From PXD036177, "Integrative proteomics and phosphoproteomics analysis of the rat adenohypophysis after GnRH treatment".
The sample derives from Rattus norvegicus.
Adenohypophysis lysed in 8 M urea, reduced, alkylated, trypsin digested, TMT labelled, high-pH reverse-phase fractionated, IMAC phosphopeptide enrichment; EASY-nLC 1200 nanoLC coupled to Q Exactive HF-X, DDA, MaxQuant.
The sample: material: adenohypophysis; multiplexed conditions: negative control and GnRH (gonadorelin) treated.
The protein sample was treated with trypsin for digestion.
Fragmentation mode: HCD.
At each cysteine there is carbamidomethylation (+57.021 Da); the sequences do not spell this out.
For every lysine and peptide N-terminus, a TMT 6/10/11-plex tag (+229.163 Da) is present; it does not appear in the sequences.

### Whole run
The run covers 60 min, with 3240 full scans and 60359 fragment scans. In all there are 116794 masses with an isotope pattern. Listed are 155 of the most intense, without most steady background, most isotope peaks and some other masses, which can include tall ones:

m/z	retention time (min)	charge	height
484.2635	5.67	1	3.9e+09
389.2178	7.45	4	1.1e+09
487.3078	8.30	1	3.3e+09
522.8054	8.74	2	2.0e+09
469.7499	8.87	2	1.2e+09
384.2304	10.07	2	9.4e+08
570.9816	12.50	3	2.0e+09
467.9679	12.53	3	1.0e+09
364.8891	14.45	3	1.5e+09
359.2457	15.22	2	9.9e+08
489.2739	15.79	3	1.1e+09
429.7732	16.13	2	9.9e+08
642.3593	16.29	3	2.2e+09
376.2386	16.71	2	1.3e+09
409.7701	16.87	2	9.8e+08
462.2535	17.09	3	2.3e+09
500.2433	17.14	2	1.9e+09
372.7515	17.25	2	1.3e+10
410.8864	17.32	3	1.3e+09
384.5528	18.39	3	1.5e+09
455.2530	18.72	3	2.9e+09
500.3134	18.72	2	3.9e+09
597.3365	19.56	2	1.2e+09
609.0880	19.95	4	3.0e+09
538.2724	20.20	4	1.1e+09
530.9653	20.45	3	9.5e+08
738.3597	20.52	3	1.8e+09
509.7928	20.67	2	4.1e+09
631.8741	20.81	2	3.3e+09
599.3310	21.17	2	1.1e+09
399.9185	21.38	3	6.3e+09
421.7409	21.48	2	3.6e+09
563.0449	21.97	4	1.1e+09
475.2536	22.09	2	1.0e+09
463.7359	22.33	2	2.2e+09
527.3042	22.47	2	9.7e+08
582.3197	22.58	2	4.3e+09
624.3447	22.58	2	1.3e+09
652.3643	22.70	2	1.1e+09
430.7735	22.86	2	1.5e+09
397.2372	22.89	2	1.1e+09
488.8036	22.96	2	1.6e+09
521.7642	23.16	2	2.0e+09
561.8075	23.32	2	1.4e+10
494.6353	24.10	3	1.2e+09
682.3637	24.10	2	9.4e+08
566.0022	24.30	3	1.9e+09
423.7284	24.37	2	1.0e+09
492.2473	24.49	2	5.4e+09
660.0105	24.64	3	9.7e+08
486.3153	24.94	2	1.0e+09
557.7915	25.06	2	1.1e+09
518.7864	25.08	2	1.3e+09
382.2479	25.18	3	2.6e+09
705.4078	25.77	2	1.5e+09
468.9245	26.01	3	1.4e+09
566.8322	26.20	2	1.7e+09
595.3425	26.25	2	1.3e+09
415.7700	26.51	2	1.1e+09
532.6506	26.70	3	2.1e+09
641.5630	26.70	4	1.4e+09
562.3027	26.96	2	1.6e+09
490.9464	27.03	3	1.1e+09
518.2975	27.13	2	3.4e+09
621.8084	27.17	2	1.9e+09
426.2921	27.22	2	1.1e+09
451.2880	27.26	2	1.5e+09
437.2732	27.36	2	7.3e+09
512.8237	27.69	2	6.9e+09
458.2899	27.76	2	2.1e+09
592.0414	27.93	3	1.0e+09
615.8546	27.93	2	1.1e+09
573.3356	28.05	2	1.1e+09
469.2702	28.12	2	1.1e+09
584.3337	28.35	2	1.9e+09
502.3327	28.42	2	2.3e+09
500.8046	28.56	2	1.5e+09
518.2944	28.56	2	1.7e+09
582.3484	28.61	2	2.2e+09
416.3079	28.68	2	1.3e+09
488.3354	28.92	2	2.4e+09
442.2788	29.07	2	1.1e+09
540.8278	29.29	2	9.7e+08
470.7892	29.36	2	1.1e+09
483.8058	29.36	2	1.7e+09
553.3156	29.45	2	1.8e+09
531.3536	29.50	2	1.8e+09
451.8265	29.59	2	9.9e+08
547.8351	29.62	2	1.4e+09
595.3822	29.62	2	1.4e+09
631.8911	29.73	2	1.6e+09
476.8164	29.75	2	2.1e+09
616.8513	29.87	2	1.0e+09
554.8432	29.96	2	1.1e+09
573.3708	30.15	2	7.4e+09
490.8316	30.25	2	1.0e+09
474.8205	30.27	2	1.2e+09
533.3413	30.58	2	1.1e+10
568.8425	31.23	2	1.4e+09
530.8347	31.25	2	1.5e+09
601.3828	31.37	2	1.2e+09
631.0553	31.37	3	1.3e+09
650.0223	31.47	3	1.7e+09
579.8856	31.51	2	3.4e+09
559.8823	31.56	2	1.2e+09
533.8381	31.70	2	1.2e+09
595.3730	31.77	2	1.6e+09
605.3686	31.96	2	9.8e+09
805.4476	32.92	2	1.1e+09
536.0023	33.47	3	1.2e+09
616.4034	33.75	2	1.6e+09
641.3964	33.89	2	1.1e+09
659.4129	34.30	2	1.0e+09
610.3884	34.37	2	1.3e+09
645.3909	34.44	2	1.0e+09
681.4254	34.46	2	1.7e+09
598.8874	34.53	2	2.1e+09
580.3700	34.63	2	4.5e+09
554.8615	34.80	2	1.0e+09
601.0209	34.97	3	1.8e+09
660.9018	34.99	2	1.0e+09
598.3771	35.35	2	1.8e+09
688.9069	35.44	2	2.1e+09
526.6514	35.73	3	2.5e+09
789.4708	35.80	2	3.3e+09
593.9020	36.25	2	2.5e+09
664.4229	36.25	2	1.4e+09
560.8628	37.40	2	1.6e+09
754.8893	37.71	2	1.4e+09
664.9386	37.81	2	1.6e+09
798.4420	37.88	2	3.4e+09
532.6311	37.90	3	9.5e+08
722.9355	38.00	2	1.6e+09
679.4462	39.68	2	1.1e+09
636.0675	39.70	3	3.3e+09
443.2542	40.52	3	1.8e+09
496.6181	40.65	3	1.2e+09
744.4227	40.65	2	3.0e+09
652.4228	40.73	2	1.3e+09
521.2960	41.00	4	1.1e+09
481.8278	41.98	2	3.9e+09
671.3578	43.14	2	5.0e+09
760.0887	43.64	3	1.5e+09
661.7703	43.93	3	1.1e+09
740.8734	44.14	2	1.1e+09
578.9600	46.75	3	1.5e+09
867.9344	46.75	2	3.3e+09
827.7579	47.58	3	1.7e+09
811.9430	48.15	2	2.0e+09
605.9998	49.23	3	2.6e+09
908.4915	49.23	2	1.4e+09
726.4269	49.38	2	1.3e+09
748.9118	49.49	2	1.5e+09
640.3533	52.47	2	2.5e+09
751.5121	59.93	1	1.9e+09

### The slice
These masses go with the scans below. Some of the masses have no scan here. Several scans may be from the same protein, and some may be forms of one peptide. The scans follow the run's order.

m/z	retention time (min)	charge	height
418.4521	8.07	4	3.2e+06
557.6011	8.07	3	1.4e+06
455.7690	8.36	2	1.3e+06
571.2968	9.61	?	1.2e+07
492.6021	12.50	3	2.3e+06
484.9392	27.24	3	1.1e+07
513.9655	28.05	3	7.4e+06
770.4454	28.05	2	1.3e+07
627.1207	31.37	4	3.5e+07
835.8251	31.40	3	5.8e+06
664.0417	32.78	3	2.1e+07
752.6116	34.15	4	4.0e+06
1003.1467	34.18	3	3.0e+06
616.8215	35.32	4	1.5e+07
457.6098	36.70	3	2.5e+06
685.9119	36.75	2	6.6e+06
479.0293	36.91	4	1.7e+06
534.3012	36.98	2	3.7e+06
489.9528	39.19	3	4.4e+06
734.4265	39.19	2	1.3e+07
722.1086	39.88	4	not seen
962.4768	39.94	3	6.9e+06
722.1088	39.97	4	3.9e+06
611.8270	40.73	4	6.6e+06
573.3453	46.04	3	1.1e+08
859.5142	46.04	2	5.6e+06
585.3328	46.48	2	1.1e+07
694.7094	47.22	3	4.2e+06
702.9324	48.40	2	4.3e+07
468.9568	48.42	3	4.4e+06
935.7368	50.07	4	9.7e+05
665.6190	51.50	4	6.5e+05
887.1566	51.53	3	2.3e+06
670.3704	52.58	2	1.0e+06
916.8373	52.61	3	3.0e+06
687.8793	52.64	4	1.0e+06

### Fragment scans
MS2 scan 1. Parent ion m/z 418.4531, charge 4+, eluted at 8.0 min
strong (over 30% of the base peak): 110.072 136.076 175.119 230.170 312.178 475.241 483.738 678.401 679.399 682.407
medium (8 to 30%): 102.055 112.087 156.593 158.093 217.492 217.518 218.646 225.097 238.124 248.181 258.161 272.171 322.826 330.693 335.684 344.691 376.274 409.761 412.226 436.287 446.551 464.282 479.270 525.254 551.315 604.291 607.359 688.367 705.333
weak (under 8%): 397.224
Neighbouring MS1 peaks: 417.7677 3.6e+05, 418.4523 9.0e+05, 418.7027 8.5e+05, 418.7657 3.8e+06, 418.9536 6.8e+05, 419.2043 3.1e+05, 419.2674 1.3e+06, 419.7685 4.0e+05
Peptide candidates:
* PHSHYDTEYHR (prob. 0.99)
Peak annotations:
102.055  imm(E)
110.072  imm(H)
112.087  imm(R-NH3)
136.076  imm(Y)
156.593  y2++
158.093  y1-NH3
175.119  y1
225.097  HS internal
230.170  whole tag
238.124  y3++
312.178  y2
322.826  b6+++
335.684  b4-H2O++
344.691  b4++
436.287  a2
464.282  b2
475.241  y3
483.738  b6++
525.254  b7-H2O++
551.315  b3
604.291  y4
688.367  b4
705.333  y5

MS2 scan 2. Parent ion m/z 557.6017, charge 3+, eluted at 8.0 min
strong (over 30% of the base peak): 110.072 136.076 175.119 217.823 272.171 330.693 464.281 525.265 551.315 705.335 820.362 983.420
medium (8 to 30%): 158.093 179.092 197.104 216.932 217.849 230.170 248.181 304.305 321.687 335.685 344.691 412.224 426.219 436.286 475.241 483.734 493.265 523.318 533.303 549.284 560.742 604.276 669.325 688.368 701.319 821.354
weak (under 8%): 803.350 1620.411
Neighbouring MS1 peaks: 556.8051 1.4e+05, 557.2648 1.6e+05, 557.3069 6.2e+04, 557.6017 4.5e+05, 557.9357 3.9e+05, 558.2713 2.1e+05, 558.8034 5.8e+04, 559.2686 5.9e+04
Same neutral mass as scan 1, at another charge and at about the same time. Recurring here: that scan's b3, b4, b4++, b6++, y1, y3, y4 and y5.
Peptide candidates:
* PHSHYDTEYHR (prob. 0.99)
Peak annotations:
110.072  imm(H)
136.076  imm(Y)
158.093  y1-NH3
175.119  y1
230.170  whole tag
335.685  b4-H2O++
344.691  b4++
426.219  b5++
436.286  a2
464.281  b2
475.241  y3
483.734  b6++
523.318  a3
533.303  b3-H2O
551.315  b3
560.742  y8++
604.276  y4
688.368  b4
705.335  y5
820.362  y6
983.420  y7

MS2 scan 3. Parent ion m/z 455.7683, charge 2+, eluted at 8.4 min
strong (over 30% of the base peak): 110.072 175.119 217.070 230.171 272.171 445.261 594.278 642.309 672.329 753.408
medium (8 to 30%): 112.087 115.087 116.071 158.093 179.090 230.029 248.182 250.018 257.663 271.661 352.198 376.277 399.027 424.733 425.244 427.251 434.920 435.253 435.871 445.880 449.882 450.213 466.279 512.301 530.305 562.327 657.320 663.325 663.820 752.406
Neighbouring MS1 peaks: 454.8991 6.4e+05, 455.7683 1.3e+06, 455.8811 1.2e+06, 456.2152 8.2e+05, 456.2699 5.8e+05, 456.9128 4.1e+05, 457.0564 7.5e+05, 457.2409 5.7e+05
Peptide candidates:
* GASPPPR (prob. 0.45)
Peak annotations:
112.087  imm(R-NH3)
158.093  y1-NH3
175.119  y1
230.171  whole tag
272.171  y2
352.198  y3-NH3
427.251  b3-H2O
445.261  b3
466.279  y4

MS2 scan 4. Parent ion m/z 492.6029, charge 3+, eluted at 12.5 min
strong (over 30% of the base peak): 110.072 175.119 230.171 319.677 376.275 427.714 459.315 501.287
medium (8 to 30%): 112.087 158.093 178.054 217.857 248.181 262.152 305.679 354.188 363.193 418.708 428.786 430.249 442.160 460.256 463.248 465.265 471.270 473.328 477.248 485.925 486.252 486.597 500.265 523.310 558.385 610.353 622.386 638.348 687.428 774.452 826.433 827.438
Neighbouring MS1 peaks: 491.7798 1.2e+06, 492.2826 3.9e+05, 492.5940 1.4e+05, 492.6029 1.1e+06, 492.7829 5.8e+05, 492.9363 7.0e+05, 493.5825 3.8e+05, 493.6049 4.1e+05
Peptide candidates:
* AEAHSEVM(ox)K (prob. 0.99)
Peak annotations:
110.072  imm(H)
230.171  whole tag
319.677  b4++
354.188  b5-H2O++
363.193  b5++
376.275  y1
418.708  b6-H2O++
427.714  b6++
430.249  b2
459.315  y2-CH4SO
471.270  precursor-CH4SO+++
477.248  b7++
486.597  precursor-H2O+++
501.287  b3
523.310  y2
558.385  y3-CH4SO
610.353  a4
638.348  b4
687.428  y4-CH4SO
774.452  y5-CH4SO

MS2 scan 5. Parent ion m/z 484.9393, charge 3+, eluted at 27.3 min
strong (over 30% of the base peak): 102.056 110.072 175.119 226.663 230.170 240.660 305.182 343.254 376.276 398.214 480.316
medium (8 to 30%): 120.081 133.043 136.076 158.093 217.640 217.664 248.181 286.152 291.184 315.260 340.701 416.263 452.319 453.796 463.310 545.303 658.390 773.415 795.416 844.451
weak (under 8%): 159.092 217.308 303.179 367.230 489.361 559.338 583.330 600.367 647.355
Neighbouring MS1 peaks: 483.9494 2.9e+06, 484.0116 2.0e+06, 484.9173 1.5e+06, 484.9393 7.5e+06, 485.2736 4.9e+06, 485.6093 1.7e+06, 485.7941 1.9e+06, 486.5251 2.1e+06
Peptide candidates:
* LHEADLELQR (prob. 0.99)
Peak annotations:
102.056  imm(E)
110.072  imm(H)
158.093  y1-NH3
175.119  y1
230.170  whole tag
240.660  b2++
286.152  y2-NH3
303.179  y2
305.182  b3++
315.260  a1
340.701  b4++
343.254  b1
398.214  b5++
416.263  y3
452.319  a2
480.316  b2
545.303  y4
658.390  y5
773.415  y6
795.416  b5
844.451  y7

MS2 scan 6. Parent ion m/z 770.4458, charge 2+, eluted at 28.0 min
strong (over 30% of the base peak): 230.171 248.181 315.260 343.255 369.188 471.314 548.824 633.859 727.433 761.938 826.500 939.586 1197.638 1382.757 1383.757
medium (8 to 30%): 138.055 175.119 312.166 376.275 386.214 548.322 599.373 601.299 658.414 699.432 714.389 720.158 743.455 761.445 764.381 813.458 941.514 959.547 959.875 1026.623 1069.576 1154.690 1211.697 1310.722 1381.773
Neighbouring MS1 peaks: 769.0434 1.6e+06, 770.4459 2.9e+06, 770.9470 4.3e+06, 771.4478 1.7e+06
Peptide candidates:
* LQQQVLSQGPGR (prob. 0.99)
Peak annotations:
175.119  y1
230.171  whole tag
312.166  y3-NH3
315.260  a1
343.255  b1
369.188  y4-NH3
386.214  y4
471.314  b2
599.373  b3
601.299  y6
699.432  a4
714.389  y7
727.433  b4
761.445  precursor-H2O++
761.938  precursor-NH3++
813.458  y8
826.500  b5
939.586  b6
941.514  y9
1026.623  b7
1069.576  y10
1197.638  y11
1211.697  b9

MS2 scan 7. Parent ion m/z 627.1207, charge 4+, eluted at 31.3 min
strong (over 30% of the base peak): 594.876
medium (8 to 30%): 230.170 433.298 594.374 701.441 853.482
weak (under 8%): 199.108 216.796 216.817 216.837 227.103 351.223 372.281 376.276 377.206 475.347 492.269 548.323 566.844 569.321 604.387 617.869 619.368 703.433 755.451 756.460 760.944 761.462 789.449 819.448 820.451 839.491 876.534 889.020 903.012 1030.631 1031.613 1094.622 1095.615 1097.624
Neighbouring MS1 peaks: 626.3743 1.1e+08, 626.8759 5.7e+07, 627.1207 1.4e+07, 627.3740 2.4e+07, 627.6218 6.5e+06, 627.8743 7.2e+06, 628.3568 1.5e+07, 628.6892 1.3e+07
Peptide candidates:
* RPLRPQVITDDGQVPEVK (prob. 0.90)
Peak annotations:
230.170  whole tag
351.223  y4++
376.276  y1
475.347  y2
569.321  b13+++
604.387  y3
701.441  y4
703.433  b10++
760.944  b11++
789.449  b12++
820.451  y13-NH3++
853.482  b13++
903.012  b14++

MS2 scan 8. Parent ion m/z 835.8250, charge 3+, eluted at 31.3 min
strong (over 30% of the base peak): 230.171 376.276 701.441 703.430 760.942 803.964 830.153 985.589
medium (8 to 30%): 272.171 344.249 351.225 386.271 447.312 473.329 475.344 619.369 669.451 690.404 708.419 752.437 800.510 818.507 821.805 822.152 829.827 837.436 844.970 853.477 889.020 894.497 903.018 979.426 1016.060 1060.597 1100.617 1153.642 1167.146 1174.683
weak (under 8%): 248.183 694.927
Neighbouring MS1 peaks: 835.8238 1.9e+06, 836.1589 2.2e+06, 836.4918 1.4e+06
Same neutral mass as scan 7, at another charge and at about the same time. Recurring here: that scan's b10++, b11++, b13++, b14++, y1, y2, y4 and y4++.
Peptide candidates:
* RPLRPQVITDDGQVPEVK (prob. 0.90)
Peak annotations:
230.171  whole tag
351.225  y4++
376.276  y1
386.271  b1
475.344  y2
701.441  y4
703.430  b10++
752.437  b11-NH3++
760.942  b11++
800.510  y5
829.827  precursor-H2O+++
830.153  precursor-NH3+++
844.970  b13-NH3++
853.477  b13++
894.497  b14-NH3++
903.018  b14++
985.589  y7
1016.060  b16++
1060.597  y17++
1100.617  y8

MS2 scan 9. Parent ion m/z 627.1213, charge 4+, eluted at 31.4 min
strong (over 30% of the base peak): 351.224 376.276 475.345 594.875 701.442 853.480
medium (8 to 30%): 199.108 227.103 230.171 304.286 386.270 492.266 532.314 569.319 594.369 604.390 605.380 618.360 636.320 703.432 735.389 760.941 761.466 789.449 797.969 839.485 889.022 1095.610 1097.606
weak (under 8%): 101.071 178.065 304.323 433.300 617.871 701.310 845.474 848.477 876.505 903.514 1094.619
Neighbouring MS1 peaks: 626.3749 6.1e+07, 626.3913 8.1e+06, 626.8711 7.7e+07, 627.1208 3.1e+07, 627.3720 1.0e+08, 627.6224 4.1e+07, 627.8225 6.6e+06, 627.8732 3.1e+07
The same precursor as scan 7 and at about the same time. Recurring here: scan 7's b12++, b13++, b13+++, y1, y2, y3, y4 and y4++.
Peptide candidates:
* RPLRPQVITDDGQVPEVK (prob. 0.99)
Peak annotations:
101.071  imm(Q)
199.108  PE-CO internal
227.103  PE internal
230.171  whole tag
351.224  y4++
376.276  y1
386.270  b1
475.345  y2
569.319  b13+++
604.390  y3
701.442  y4
703.432  b10++
760.941  b11++
789.449  b12++
853.480  b13++

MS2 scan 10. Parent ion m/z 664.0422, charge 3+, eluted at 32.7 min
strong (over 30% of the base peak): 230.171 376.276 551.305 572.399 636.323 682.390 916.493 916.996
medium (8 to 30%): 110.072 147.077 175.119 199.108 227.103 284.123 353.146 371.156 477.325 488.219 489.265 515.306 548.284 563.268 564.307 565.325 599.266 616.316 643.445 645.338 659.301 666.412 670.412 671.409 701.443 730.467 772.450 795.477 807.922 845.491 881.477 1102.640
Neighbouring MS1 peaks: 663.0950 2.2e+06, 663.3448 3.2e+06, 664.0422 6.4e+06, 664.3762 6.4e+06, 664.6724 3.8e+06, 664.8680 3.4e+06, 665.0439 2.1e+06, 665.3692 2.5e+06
Peptide candidates:
* GCPDKLCPLDK (prob. 0.99)
Peak annotations:
230.171  whole tag
376.276  y1
515.306  y9+++
565.325  b6++
645.338  b7++
659.301  b4
666.412  y7++
701.443  y4
772.450  y9++
807.922  b10++

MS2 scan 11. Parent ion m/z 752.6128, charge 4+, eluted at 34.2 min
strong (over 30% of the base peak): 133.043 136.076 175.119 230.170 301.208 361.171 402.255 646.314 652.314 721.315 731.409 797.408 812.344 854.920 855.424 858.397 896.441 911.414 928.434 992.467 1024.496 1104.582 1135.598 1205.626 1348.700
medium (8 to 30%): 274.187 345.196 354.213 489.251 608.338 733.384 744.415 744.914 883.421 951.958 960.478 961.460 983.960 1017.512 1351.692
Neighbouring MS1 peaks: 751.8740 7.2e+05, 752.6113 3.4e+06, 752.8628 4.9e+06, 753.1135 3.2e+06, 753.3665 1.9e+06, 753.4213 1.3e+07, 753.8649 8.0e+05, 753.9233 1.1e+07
Peptide candidates:
* N(deam)GSYCVLQM(ox)DQSYKPDENEVR (prob. 0.99)
Peak annotations:
133.043  imm(C(cam))
136.076  imm(Y)
175.119  y1
230.170  whole tag
274.187  y2
345.196  b1
489.251  b3
646.314  y5
652.314  b4
733.384  y10++
797.408  y11++
812.344  b5
854.920  y12++
855.424  y12++ M+1
858.397  y7
883.421  a6
896.441  y13-CH4SO++
911.414  b6
928.434  y13++
983.960  y14-NH3++
992.467  y14++
1024.496  b7

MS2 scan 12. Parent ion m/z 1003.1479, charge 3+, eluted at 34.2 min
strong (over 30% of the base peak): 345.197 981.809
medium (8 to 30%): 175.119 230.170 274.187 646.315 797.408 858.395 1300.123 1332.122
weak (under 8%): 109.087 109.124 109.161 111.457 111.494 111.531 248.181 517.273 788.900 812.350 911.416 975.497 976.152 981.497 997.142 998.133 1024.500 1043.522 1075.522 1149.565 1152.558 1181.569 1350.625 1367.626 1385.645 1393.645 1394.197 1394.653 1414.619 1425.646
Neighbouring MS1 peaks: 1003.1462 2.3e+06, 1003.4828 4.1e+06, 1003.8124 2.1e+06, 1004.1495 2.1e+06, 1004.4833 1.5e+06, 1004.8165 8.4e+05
The same neutral mass as scan 11, at another charge and at about the same time. Recurring here: that scan's b5, b6, b7, y1, y2, y5, y7 and y11++.
Peptide candidates:
* N(deam)GSYCVLQM(ox)DQSYKPDENEVR (prob. 0.99)
Peak annotations:
175.119  y1
230.170  whole tag
274.187  y2
345.197  b1
517.273  y4
646.315  y5
788.900  y11-NH3++
797.408  y11++
812.350  b5
858.395  y7
911.416  b6
981.809  precursor-CH4SO+++
997.142  precursor-H2O+++
1024.500  b7
1075.522  b14++
1152.558  b8
1181.569  b16++
1300.123  y20-CH4SO++
1332.122  y20++
1350.625  b10-CH4SO
1367.626  b19++
1414.619  b10

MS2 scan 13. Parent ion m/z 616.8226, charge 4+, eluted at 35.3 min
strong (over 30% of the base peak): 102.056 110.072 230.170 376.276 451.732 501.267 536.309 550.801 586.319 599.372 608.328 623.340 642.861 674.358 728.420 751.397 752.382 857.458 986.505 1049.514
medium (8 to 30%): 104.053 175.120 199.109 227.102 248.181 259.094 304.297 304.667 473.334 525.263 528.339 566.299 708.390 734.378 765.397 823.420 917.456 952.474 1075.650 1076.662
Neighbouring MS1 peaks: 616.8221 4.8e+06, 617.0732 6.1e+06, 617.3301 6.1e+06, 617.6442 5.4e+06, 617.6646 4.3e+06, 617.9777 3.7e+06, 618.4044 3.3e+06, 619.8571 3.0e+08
Peptide candidates:
* TFTGEHVVALMPEAGSPQHAR (prob. 0.99)
Peak annotations:
102.056  imm(E)
104.053  imm(M)
110.072  imm(H)
175.120  y1
199.109  PE-CO internal
227.102  PE internal
230.170  whole tag
304.667  y5++
451.732  b6++
501.267  b7++
525.263  y10++
550.801  b8++
586.319  b9++
608.328  y5
642.861  b10++
708.390  b11++
752.382  y7
765.397  b5
823.420  y8
1049.514  y10

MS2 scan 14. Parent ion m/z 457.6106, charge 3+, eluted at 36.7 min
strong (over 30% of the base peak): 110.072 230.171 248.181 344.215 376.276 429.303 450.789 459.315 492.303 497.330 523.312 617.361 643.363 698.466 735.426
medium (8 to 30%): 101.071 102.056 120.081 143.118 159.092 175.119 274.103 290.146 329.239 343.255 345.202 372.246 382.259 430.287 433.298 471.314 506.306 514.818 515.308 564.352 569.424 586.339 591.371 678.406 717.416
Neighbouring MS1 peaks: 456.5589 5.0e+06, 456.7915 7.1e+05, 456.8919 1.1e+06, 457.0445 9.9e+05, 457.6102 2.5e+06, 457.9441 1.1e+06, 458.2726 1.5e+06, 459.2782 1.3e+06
Peptide candidates:
* VYVSGLM(ox)K (prob. 0.99)
Peak annotations:
230.171  whole tag
329.239  b1
376.276  y1
459.315  y2-CH4SO
492.303  b2
523.312  y2
591.371  b3
678.406  b4
717.416  b5-H2O
735.426  b5

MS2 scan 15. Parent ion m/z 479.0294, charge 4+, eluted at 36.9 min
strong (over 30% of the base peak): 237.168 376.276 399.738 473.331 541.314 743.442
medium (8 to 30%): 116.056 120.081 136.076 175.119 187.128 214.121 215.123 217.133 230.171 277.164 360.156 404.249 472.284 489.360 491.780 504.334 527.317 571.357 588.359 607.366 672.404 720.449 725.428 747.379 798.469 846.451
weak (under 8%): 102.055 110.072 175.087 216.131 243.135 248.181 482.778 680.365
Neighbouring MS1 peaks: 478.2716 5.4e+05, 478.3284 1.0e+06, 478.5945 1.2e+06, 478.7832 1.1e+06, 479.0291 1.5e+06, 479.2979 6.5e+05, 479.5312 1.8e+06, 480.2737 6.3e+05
Peptide candidates:
* SRPIDPSVPFDPK (prob. 0.99)
Peak annotations:
120.081  imm(F)
230.171  whole tag
237.168  y2++
360.156  PFD internal
376.276  y1
399.738  b5++
473.331  y2
482.778  b7-H2O++
491.780  b7++
541.314  b8++
588.359  y3
798.469  b5

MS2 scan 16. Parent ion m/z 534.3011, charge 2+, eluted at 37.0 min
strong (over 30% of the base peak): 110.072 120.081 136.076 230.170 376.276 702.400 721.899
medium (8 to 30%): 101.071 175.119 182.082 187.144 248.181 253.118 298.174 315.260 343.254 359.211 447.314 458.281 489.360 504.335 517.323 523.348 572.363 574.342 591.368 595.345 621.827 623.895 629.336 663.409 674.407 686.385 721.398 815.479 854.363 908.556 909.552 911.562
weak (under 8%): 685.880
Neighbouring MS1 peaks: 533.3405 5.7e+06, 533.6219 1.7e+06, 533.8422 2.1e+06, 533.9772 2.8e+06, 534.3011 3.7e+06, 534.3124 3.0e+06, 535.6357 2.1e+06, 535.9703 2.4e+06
Peptide candidates:
* LSSGQIAY (prob. 0.99)
Peak annotations:
101.071  imm(Q)
136.076  imm(Y)
182.082  y1
230.170  whole tag
253.118  y2
315.260  a1
343.254  b1
517.323  b3
574.342  b4
674.407  a5
702.400  b5
815.479  b6

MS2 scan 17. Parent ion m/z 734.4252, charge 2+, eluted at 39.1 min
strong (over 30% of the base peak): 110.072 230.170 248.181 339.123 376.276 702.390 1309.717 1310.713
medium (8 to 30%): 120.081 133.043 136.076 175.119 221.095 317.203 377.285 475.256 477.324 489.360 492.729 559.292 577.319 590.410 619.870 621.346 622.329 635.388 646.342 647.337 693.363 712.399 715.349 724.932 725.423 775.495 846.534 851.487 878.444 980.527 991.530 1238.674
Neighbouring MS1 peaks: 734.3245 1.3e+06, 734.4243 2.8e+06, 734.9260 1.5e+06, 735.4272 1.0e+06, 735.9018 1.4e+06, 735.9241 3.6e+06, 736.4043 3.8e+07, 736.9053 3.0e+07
Peptide candidates:
* GGMFAGQLTK (prob. 0.99)
Peak annotations:
120.081  imm(F)
230.170  whole tag
376.276  y1
475.256  b3
477.324  y2
590.410  y3
622.329  b4
693.363  b5
725.423  precursor-H2O++
775.495  y5
846.534  y6
878.444  b7
991.530  b8

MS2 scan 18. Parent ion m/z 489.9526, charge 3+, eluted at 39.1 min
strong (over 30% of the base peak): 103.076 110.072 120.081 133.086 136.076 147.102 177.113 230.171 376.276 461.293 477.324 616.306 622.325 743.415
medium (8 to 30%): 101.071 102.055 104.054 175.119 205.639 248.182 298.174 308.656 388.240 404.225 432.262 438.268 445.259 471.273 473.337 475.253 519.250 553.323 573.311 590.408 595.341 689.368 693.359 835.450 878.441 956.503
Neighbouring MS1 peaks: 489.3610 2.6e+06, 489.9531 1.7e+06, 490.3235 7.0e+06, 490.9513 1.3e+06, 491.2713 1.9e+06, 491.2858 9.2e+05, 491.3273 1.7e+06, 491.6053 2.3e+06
Same neutral mass as scan 17, in a different charge state and at about the same time. The peaks in common include scan 17's b3, b4, b5, b7, y1, y2 and y3.
Peptide candidates:
* GGMFAGQLTK (prob. 0.99)
Peak annotations:
101.071  imm(Q)
104.054  imm(M)
120.081  imm(F)
230.171  whole tag
376.276  y1
475.253  b3
477.324  y2
590.408  y3
622.325  b4
693.359  b5
878.441  b7

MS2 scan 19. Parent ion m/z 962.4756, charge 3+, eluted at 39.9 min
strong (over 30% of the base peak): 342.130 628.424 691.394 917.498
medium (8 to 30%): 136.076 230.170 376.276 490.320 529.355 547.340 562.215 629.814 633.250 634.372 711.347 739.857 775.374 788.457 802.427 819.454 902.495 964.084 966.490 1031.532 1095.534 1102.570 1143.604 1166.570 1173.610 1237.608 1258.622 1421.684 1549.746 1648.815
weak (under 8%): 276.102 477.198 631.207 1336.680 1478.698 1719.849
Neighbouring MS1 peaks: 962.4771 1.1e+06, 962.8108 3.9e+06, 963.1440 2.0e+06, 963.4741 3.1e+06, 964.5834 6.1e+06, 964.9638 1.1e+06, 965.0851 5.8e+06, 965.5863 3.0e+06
Peptide candidates:
* VTVVCEPEDYGAVAAEM(ox)QGSGNK (prob. 0.99)
Peak annotations:
136.076  imm(Y)
230.170  whole tag
276.102  M(ox)Q internal
342.130  PED internal
376.276  y1
490.320  y2
529.355  b3
547.340  y3
562.215  PEDYG internal
628.424  b4
633.250  PEDYGA internal
634.372  y4
691.394  y5
788.457  b5
802.427  y6-NH3
819.454  y6
902.495  y7-CH4SO
917.498  b6
966.490  y7
1031.532  y8-CH4SO
1095.534  y8
1102.570  y9-CH4SO
1143.604  b8
1166.570  y9
1173.610  y10-CH4SO
1237.608  y10
1258.622  b9
1336.680  y11
1421.684  b10
1478.698  b11
1549.746  b12
1648.815  b13
1719.849  b14

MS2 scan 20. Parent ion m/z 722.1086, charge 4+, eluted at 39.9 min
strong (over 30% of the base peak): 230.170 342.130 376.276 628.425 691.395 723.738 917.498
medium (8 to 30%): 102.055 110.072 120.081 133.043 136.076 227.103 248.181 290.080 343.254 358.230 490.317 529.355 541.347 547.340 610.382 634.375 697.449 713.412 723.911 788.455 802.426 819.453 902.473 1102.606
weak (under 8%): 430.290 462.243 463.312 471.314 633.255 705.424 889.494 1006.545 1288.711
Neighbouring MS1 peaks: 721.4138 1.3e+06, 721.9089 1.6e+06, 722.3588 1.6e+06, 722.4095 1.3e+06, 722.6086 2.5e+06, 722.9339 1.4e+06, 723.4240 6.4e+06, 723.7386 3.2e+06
The same neutral mass as scan 19, at another charge and at about the same time. Shared peaks include that scan's b5, b6, y1, y2, y3, y4, y5 and y6.
Peptide candidates:
* VTVVCEPEDYGAVAAEM(ox)QGSGNK (prob. 0.99)
Peak annotations:
102.055  imm(E)
133.043  imm(C(cam))
136.076  imm(Y)
227.103  EP internal
230.170  whole tag
290.080  CE internal
342.130  PED internal
376.276  y1
430.290  b2
490.317  y2
529.355  b3
547.340  y3
628.425  b4
633.255  PEDYGA internal
634.375  y4
691.395  y5
788.455  b5
802.426  y6-NH3
819.453  y6
917.498  b6

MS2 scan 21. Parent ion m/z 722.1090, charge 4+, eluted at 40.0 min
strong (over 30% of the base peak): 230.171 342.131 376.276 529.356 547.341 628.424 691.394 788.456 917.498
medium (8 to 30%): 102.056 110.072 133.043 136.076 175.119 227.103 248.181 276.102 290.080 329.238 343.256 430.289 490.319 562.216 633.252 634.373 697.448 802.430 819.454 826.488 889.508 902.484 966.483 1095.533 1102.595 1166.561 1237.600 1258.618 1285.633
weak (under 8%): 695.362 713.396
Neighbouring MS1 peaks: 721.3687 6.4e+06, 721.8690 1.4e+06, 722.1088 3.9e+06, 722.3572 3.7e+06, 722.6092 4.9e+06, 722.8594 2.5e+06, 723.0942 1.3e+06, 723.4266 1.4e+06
Same precursor as scan 20 and at about the same time. Recurring here: that scan's b5, b6, y1, y2, y3, y4, y5 and y6.
Peptide candidates:
* VTVVCEPEDYGAVAAEM(ox)QGSGNK (prob. 0.99)
Peak annotations:
102.056  imm(E)
133.043  imm(C(cam))
136.076  imm(Y)
227.103  EP internal
230.171  whole tag
276.102  M(ox)Q internal
290.080  CE internal
329.238  b1
342.131  PED internal
376.276  y1
430.289  b2
490.319  y2
529.356  b3
547.341  y3
562.216  PEDYG internal
628.424  b4
633.252  PEDYGA internal
634.373  y4
691.394  y5
788.456  b5
802.430  y6-NH3
819.454  y6
889.508  a6
902.484  y7-CH4SO
917.498  b6
966.483  y7
1095.533  y8
1166.561  y9
1237.600  y10
1258.618  b9

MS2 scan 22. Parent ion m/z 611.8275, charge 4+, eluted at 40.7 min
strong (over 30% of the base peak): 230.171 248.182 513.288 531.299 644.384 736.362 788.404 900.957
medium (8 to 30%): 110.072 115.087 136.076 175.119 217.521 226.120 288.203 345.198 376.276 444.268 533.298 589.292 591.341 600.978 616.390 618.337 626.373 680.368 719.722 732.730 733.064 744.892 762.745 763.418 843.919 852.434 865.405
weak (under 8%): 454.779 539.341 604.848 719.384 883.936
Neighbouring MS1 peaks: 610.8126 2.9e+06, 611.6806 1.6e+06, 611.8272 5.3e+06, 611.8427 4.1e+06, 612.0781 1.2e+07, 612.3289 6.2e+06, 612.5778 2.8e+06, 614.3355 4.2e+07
Peptide candidates:
* DVSLPQSEHKEPWFMR (prob. 0.99)
Peak annotations:
110.072  imm(H)
175.119  y1
226.120  PQ internal
230.171  whole tag
345.198  b1
444.268  b2
513.288  b3-H2O
531.299  b3
600.978  y12+++
616.390  a4
626.373  b4-H2O
644.384  b4
680.368  y8++
736.362  y5
744.892  y9++
788.404  y10++
843.919  y11-NH3++
852.434  y11++
865.405  y6
900.957  y12++

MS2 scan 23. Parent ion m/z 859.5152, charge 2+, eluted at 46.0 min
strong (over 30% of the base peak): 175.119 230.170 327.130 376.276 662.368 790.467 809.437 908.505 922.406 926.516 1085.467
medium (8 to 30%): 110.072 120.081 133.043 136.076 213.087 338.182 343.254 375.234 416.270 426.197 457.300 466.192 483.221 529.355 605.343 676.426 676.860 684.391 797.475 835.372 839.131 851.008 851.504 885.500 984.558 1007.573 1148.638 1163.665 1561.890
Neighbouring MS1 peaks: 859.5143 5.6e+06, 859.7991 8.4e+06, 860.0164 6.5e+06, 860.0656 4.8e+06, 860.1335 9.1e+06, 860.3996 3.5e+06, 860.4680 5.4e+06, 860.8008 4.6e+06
Peptide candidates:
* LNLGEEVPVIIHR (prob. 0.99)
Peak annotations:
110.072  imm(H)
175.119  y1
230.170  whole tag
343.254  b1
457.300  b2
851.008  precursor-NH3++
851.504  precursor-NH3++ M+1
885.500  b6
984.558  b7
1148.638  y10
1163.665  b9-NH3
Apparently also in the isolation window: SVLFNPDGCCLYSGCQDSLR, charge 3, m/z 859.73; its peaks: y3 375.234, b2 416.270, b3 529.355, b4 676.426, b5 790.467, y7 835.372, y8 922.406, y9 1085.467

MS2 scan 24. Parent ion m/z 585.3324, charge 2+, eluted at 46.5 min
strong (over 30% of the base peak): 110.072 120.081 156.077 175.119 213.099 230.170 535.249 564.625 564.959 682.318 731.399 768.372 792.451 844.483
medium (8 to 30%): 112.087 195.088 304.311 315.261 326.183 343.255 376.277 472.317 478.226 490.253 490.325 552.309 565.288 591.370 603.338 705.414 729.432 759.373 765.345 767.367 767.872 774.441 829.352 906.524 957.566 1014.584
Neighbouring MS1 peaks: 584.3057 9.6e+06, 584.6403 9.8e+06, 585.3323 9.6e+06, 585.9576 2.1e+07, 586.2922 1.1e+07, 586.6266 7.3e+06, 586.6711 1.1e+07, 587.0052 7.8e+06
Peptide candidates:
* EMLQLLGH (prob. 0.99)
Peak annotations:
110.072  imm(H)
156.077  y1
195.088  y2-H2O
213.099  y2
230.170  whole tag
326.183  y3
490.253  b2
603.338  b3
731.399  b4
844.483  b5
957.566  b6
1014.584  b7

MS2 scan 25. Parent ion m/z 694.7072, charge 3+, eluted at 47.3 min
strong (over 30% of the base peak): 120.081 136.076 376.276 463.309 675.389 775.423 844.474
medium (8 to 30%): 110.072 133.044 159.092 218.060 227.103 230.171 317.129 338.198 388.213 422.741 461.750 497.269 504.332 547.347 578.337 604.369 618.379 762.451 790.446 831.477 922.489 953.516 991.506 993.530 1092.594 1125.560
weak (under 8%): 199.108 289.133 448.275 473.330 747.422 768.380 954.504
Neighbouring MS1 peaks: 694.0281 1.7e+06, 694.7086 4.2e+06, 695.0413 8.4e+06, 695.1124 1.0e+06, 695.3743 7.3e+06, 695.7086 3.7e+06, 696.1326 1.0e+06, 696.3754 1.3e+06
Peptide candidates:
* AFVGWYN(deam)GLPENQK (prob. 0.95)
Peak annotations:
120.081  imm(F)
136.076  imm(Y)
159.092  imm(W)
199.108  PE-CO internal
227.103  PE internal
230.171  whole tag
376.276  y1
422.741  y5++
448.275  b2
504.332  y2
547.347  b3
604.369  b4
618.379  y3
747.422  y4
762.451  a5
768.380  y11++
790.446  b5
844.474  y5
953.516  b6
1125.560  b8

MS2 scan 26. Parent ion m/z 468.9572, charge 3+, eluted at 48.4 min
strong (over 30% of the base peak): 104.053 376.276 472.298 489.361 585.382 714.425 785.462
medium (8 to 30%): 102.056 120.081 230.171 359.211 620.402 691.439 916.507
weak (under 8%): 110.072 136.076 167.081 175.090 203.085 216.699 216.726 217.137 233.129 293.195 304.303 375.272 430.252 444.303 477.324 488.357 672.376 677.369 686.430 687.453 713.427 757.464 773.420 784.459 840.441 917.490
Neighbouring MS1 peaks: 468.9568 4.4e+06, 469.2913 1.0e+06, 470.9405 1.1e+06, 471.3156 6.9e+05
Peptide candidates:
* EIIEAMLK (prob. 0.99)
Peak annotations:
102.056  imm(E)
104.053  imm(M)
175.090  AM-CO internal
203.085  AM internal
230.171  whole tag
359.211  b1
376.276  y1
444.303  a2
472.298  b2
489.361  y2
585.382  b3
620.402  y3
686.430  a4
691.439  y4
714.425  b4
757.464  a5
785.462  b5
916.507  b6

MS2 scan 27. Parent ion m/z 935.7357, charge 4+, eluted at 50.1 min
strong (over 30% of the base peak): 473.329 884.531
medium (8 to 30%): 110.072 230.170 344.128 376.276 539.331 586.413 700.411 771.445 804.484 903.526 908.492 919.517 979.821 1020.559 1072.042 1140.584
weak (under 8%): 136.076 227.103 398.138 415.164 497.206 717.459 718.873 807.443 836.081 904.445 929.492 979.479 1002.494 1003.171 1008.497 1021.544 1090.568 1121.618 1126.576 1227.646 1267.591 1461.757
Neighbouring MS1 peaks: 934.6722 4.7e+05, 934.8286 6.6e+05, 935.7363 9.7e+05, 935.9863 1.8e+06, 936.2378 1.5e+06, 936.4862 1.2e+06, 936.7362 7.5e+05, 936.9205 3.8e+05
Peptide candidates:
* ELLDALPMDAYTHGCILHPELTTDSMIPK (prob. 0.99)
Peak annotations:
110.072  imm(H)
136.076  imm(Y)
227.103  PE internal
230.170  whole tag
344.128  PMD internal
376.276  y1
415.164  PMDA internal
473.329  y2
586.413  y3
700.411  b4
717.459  y4
771.445  b5
804.484  y5
836.081  b20+++
884.531  b6
919.517  y6
979.479  b24+++
979.821  b24+++ M+1
1008.497  b25+++
1020.559  y7
1072.042  b17++
1121.618  y8
1140.584  b18++
1227.646  b9
1461.757  b11

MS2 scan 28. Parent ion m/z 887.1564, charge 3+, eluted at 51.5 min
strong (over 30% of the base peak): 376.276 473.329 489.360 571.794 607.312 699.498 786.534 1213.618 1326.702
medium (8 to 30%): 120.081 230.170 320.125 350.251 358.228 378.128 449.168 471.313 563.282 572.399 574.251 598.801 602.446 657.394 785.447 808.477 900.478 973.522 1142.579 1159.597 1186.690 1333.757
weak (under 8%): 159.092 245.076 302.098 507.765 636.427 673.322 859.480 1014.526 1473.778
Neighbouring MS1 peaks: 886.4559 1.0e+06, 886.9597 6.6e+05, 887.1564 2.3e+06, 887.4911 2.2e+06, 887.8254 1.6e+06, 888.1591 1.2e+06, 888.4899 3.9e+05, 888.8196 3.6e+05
Peptide candidates:
* QIWQDNQALFGDEVSPLLK (prob. 0.99)
Peak annotations:
120.081  imm(F)
159.092  imm(W)
230.170  whole tag
245.076  DE internal
302.098  GDE internal
320.125  FGD internal
350.251  y4++
358.228  b1
376.276  y1
449.168  FGDE internal
471.313  b2
489.360  y2
602.446  y3
657.394  b3
699.498  y4
785.447  b4
786.534  y5
900.478  b5
1014.526  b6
1142.579  b7
1186.690  y9
1213.618  b8
1326.702  b9
1333.757  y10
1473.778  b10

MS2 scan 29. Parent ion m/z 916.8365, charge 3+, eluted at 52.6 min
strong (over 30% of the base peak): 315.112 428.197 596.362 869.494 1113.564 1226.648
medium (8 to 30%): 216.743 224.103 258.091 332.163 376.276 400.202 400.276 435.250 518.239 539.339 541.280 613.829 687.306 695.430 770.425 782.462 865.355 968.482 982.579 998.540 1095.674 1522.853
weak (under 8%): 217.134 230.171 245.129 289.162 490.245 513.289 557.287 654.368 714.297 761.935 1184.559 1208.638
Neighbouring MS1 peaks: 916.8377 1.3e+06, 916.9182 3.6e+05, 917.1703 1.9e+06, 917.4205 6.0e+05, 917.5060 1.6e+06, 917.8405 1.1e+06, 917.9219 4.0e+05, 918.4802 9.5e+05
Peptide candidates:
* AVPTGDVEDLPCGLLLSSVGYK (prob. 0.99)
Peak annotations:
230.171  whole tag
258.091  PC internal
315.112  PCG internal
376.276  y1
400.276  b2
428.197  LPCG internal
435.250  y6++
539.339  y2
541.280  PCGLL internal
596.362  y3
654.368  PCGLLL internal
695.430  y4
761.935  y12++
770.425  b6
782.462  y5
869.494  b7
982.579  y7
998.540  b8
1113.564  b9
1208.638  b10-H2O
1226.648  b10
1522.853  y12

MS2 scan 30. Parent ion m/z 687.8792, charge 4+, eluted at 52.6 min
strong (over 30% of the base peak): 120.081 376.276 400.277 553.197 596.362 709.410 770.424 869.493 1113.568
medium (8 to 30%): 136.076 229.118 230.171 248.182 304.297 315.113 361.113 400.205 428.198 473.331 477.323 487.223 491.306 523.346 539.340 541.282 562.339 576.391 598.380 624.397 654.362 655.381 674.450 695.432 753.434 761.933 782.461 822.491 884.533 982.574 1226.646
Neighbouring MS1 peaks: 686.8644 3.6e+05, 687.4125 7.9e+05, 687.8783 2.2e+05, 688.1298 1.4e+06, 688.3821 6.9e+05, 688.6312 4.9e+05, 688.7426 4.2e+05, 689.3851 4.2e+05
The same neutral mass as scan 29, in a different charge state and at about the same time. Recurring here: scan 29's b10, y1, y2, y3, y4, y5, y7 and y12++.
Peptide candidates:
* AVPTGDVEDLPCGLLLSSVGYK (prob. 0.99)
Peak annotations:
136.076  imm(Y)
229.118  VE internal
230.171  whole tag
315.113  PCG internal
376.276  y1
400.277  b2
428.198  LPCG internal
539.340  y2
541.282  PCGLL internal
596.362  y3
598.380  b4
654.362  PCGLLL internal
695.432  y4
761.933  y12++
770.424  b6
782.461  y5
869.493  b7
982.574  y7
1113.568  b9
1226.646  b10

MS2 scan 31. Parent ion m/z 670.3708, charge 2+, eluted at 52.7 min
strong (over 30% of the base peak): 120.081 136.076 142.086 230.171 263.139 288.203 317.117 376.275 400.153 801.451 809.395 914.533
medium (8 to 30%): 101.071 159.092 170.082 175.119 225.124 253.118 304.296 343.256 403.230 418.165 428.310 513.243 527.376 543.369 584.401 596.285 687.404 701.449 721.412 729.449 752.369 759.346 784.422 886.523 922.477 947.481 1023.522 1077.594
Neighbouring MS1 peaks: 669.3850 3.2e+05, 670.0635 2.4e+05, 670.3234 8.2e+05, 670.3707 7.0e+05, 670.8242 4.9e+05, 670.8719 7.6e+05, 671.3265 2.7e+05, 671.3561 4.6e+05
Peptide candidates:
* VVVCNLYPF (prob. 0.99)
Peak annotations:
120.081  imm(F)
136.076  imm(Y)
230.171  whole tag
263.139  y2
428.310  b2
527.376  b3
687.404  b4
784.422  b5-NH3
801.451  b5
914.533  b6
1077.594  b7

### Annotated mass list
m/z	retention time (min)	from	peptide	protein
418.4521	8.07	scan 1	PHSHYDTEYHR	Acp6
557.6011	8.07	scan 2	PHSHYDTEYHR	Acp6
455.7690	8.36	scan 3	GASPPPR (only a guess)	Pde3b, if the peptide is right
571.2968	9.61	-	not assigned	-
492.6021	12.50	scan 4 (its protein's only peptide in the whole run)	AEAHSEVM(ox)K	Fam98c (rests on one peptide)
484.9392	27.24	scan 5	LHEADLELQR	Hook2
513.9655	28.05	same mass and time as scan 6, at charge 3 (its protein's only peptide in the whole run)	LQQQVLSQGPGR	Six6 (rests on one peptide)
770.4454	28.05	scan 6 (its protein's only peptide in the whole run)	LQQQVLSQGPGR	Six6 (rests on one peptide)
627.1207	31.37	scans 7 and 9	RPLRPQVITDDGQVPEVK	Apmap
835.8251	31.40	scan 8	RPLRPQVITDDGQVPEVK	Apmap
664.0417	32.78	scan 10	GCPDKLCPLDK	Acp6
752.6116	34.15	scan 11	N(deam)GSYCVLQM(ox)DQSYKPDENEVR	Atic
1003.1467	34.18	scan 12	N(deam)GSYCVLQM(ox)DQSYKPDENEVR	Atic
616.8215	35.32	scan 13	TFTGEHVVALMPEAGSPQHAR	Gdap1l1
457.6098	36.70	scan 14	VYVSGLM(ox)K	Apmap
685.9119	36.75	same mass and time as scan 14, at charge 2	VYVSGLM(ox)K	Apmap
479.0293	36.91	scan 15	SRPIDPSVPFDPK	Fdxr
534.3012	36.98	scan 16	LSSGQIAY	Pde3b
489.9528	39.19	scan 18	GGMFAGQLTK	Acp6
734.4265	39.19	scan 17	GGMFAGQLTK	Acp6
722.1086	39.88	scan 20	VTVVCEPEDYGAVAAEM(ox)QGSGNK	Atic
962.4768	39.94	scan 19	VTVVCEPEDYGAVAAEM(ox)QGSGNK	Atic
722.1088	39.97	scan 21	VTVVCEPEDYGAVAAEM(ox)QGSGNK	Atic
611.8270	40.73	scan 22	DVSLPQSEHKEPWFMR	Gdap1l1
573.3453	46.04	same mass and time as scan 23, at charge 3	LNLGEEVPVIIHR	Gdap1l1
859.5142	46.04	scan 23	LNLGEEVPVIIHR	Gdap1l1
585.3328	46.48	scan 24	EMLQLLGH	Fdxr
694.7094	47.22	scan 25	AFVGWYN(deam)GLPENQK	Fdxr
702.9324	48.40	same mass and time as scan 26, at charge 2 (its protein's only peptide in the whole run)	EIIEAMLK	Scarb2 (rests on one peptide)
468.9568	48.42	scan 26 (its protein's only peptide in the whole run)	EIIEAMLK	Scarb2 (rests on one peptide)
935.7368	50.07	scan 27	ELLDALPMDAYTHGCILHPELTTDSMIPK	Gdap1l1
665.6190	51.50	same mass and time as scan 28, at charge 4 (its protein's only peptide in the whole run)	QIWQDNQALFGDEVSPLLK	Nelfb (rests on one peptide)
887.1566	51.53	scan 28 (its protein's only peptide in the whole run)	QIWQDNQALFGDEVSPLLK	Nelfb (rests on one peptide)
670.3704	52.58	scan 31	VVVCNLYPF	Atic
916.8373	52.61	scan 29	AVPTGDVEDLPCGLLLSSVGYK	Fdxr
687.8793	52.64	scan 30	AVPTGDVEDLPCGLLLSSVGYK	Fdxr

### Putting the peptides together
- Scans 1, 2, 10, 17 and 18: 3 peptides of Lysophosphatidic acid phosphatase type 6 (Acp6, F6Q1U6). These scans cover residues 90-100, 105-114 and 374-384 of its 413 residues.
- Scans 7, 8, 9 and 14: 2 peptides of Adipocyte plasma membrane-associated protein (Apmap, D3ZGQ3). These scans cover residues 11-28 and 326-333 of its 429 residues.
- Scans 11, 12, 19, 20, 21 and 31: 3 peptides of Bifunctional purine biosynthesis protein ATIC (Atic, O35567). These scans cover residues 98-106, 142-164 and 359-379 of its 592 residues.
- Scans 13, 22, 23 and 27: 4 peptides of Ganglioside-induced differentiation-associated protein 1-like 1 (Gdap1l1, B4F774). These scans cover residues 87-115, 132-152 and 158-186 of its 377 residues.
- Scans 15, 24, 25, 29 and 30: 4 peptides of NADPH:adrenodoxin oxidoreductase, mitochondrial (Fdxr, P56522). These scans cover residues 159-172, 345-379 and 487-494 of its 494 residues.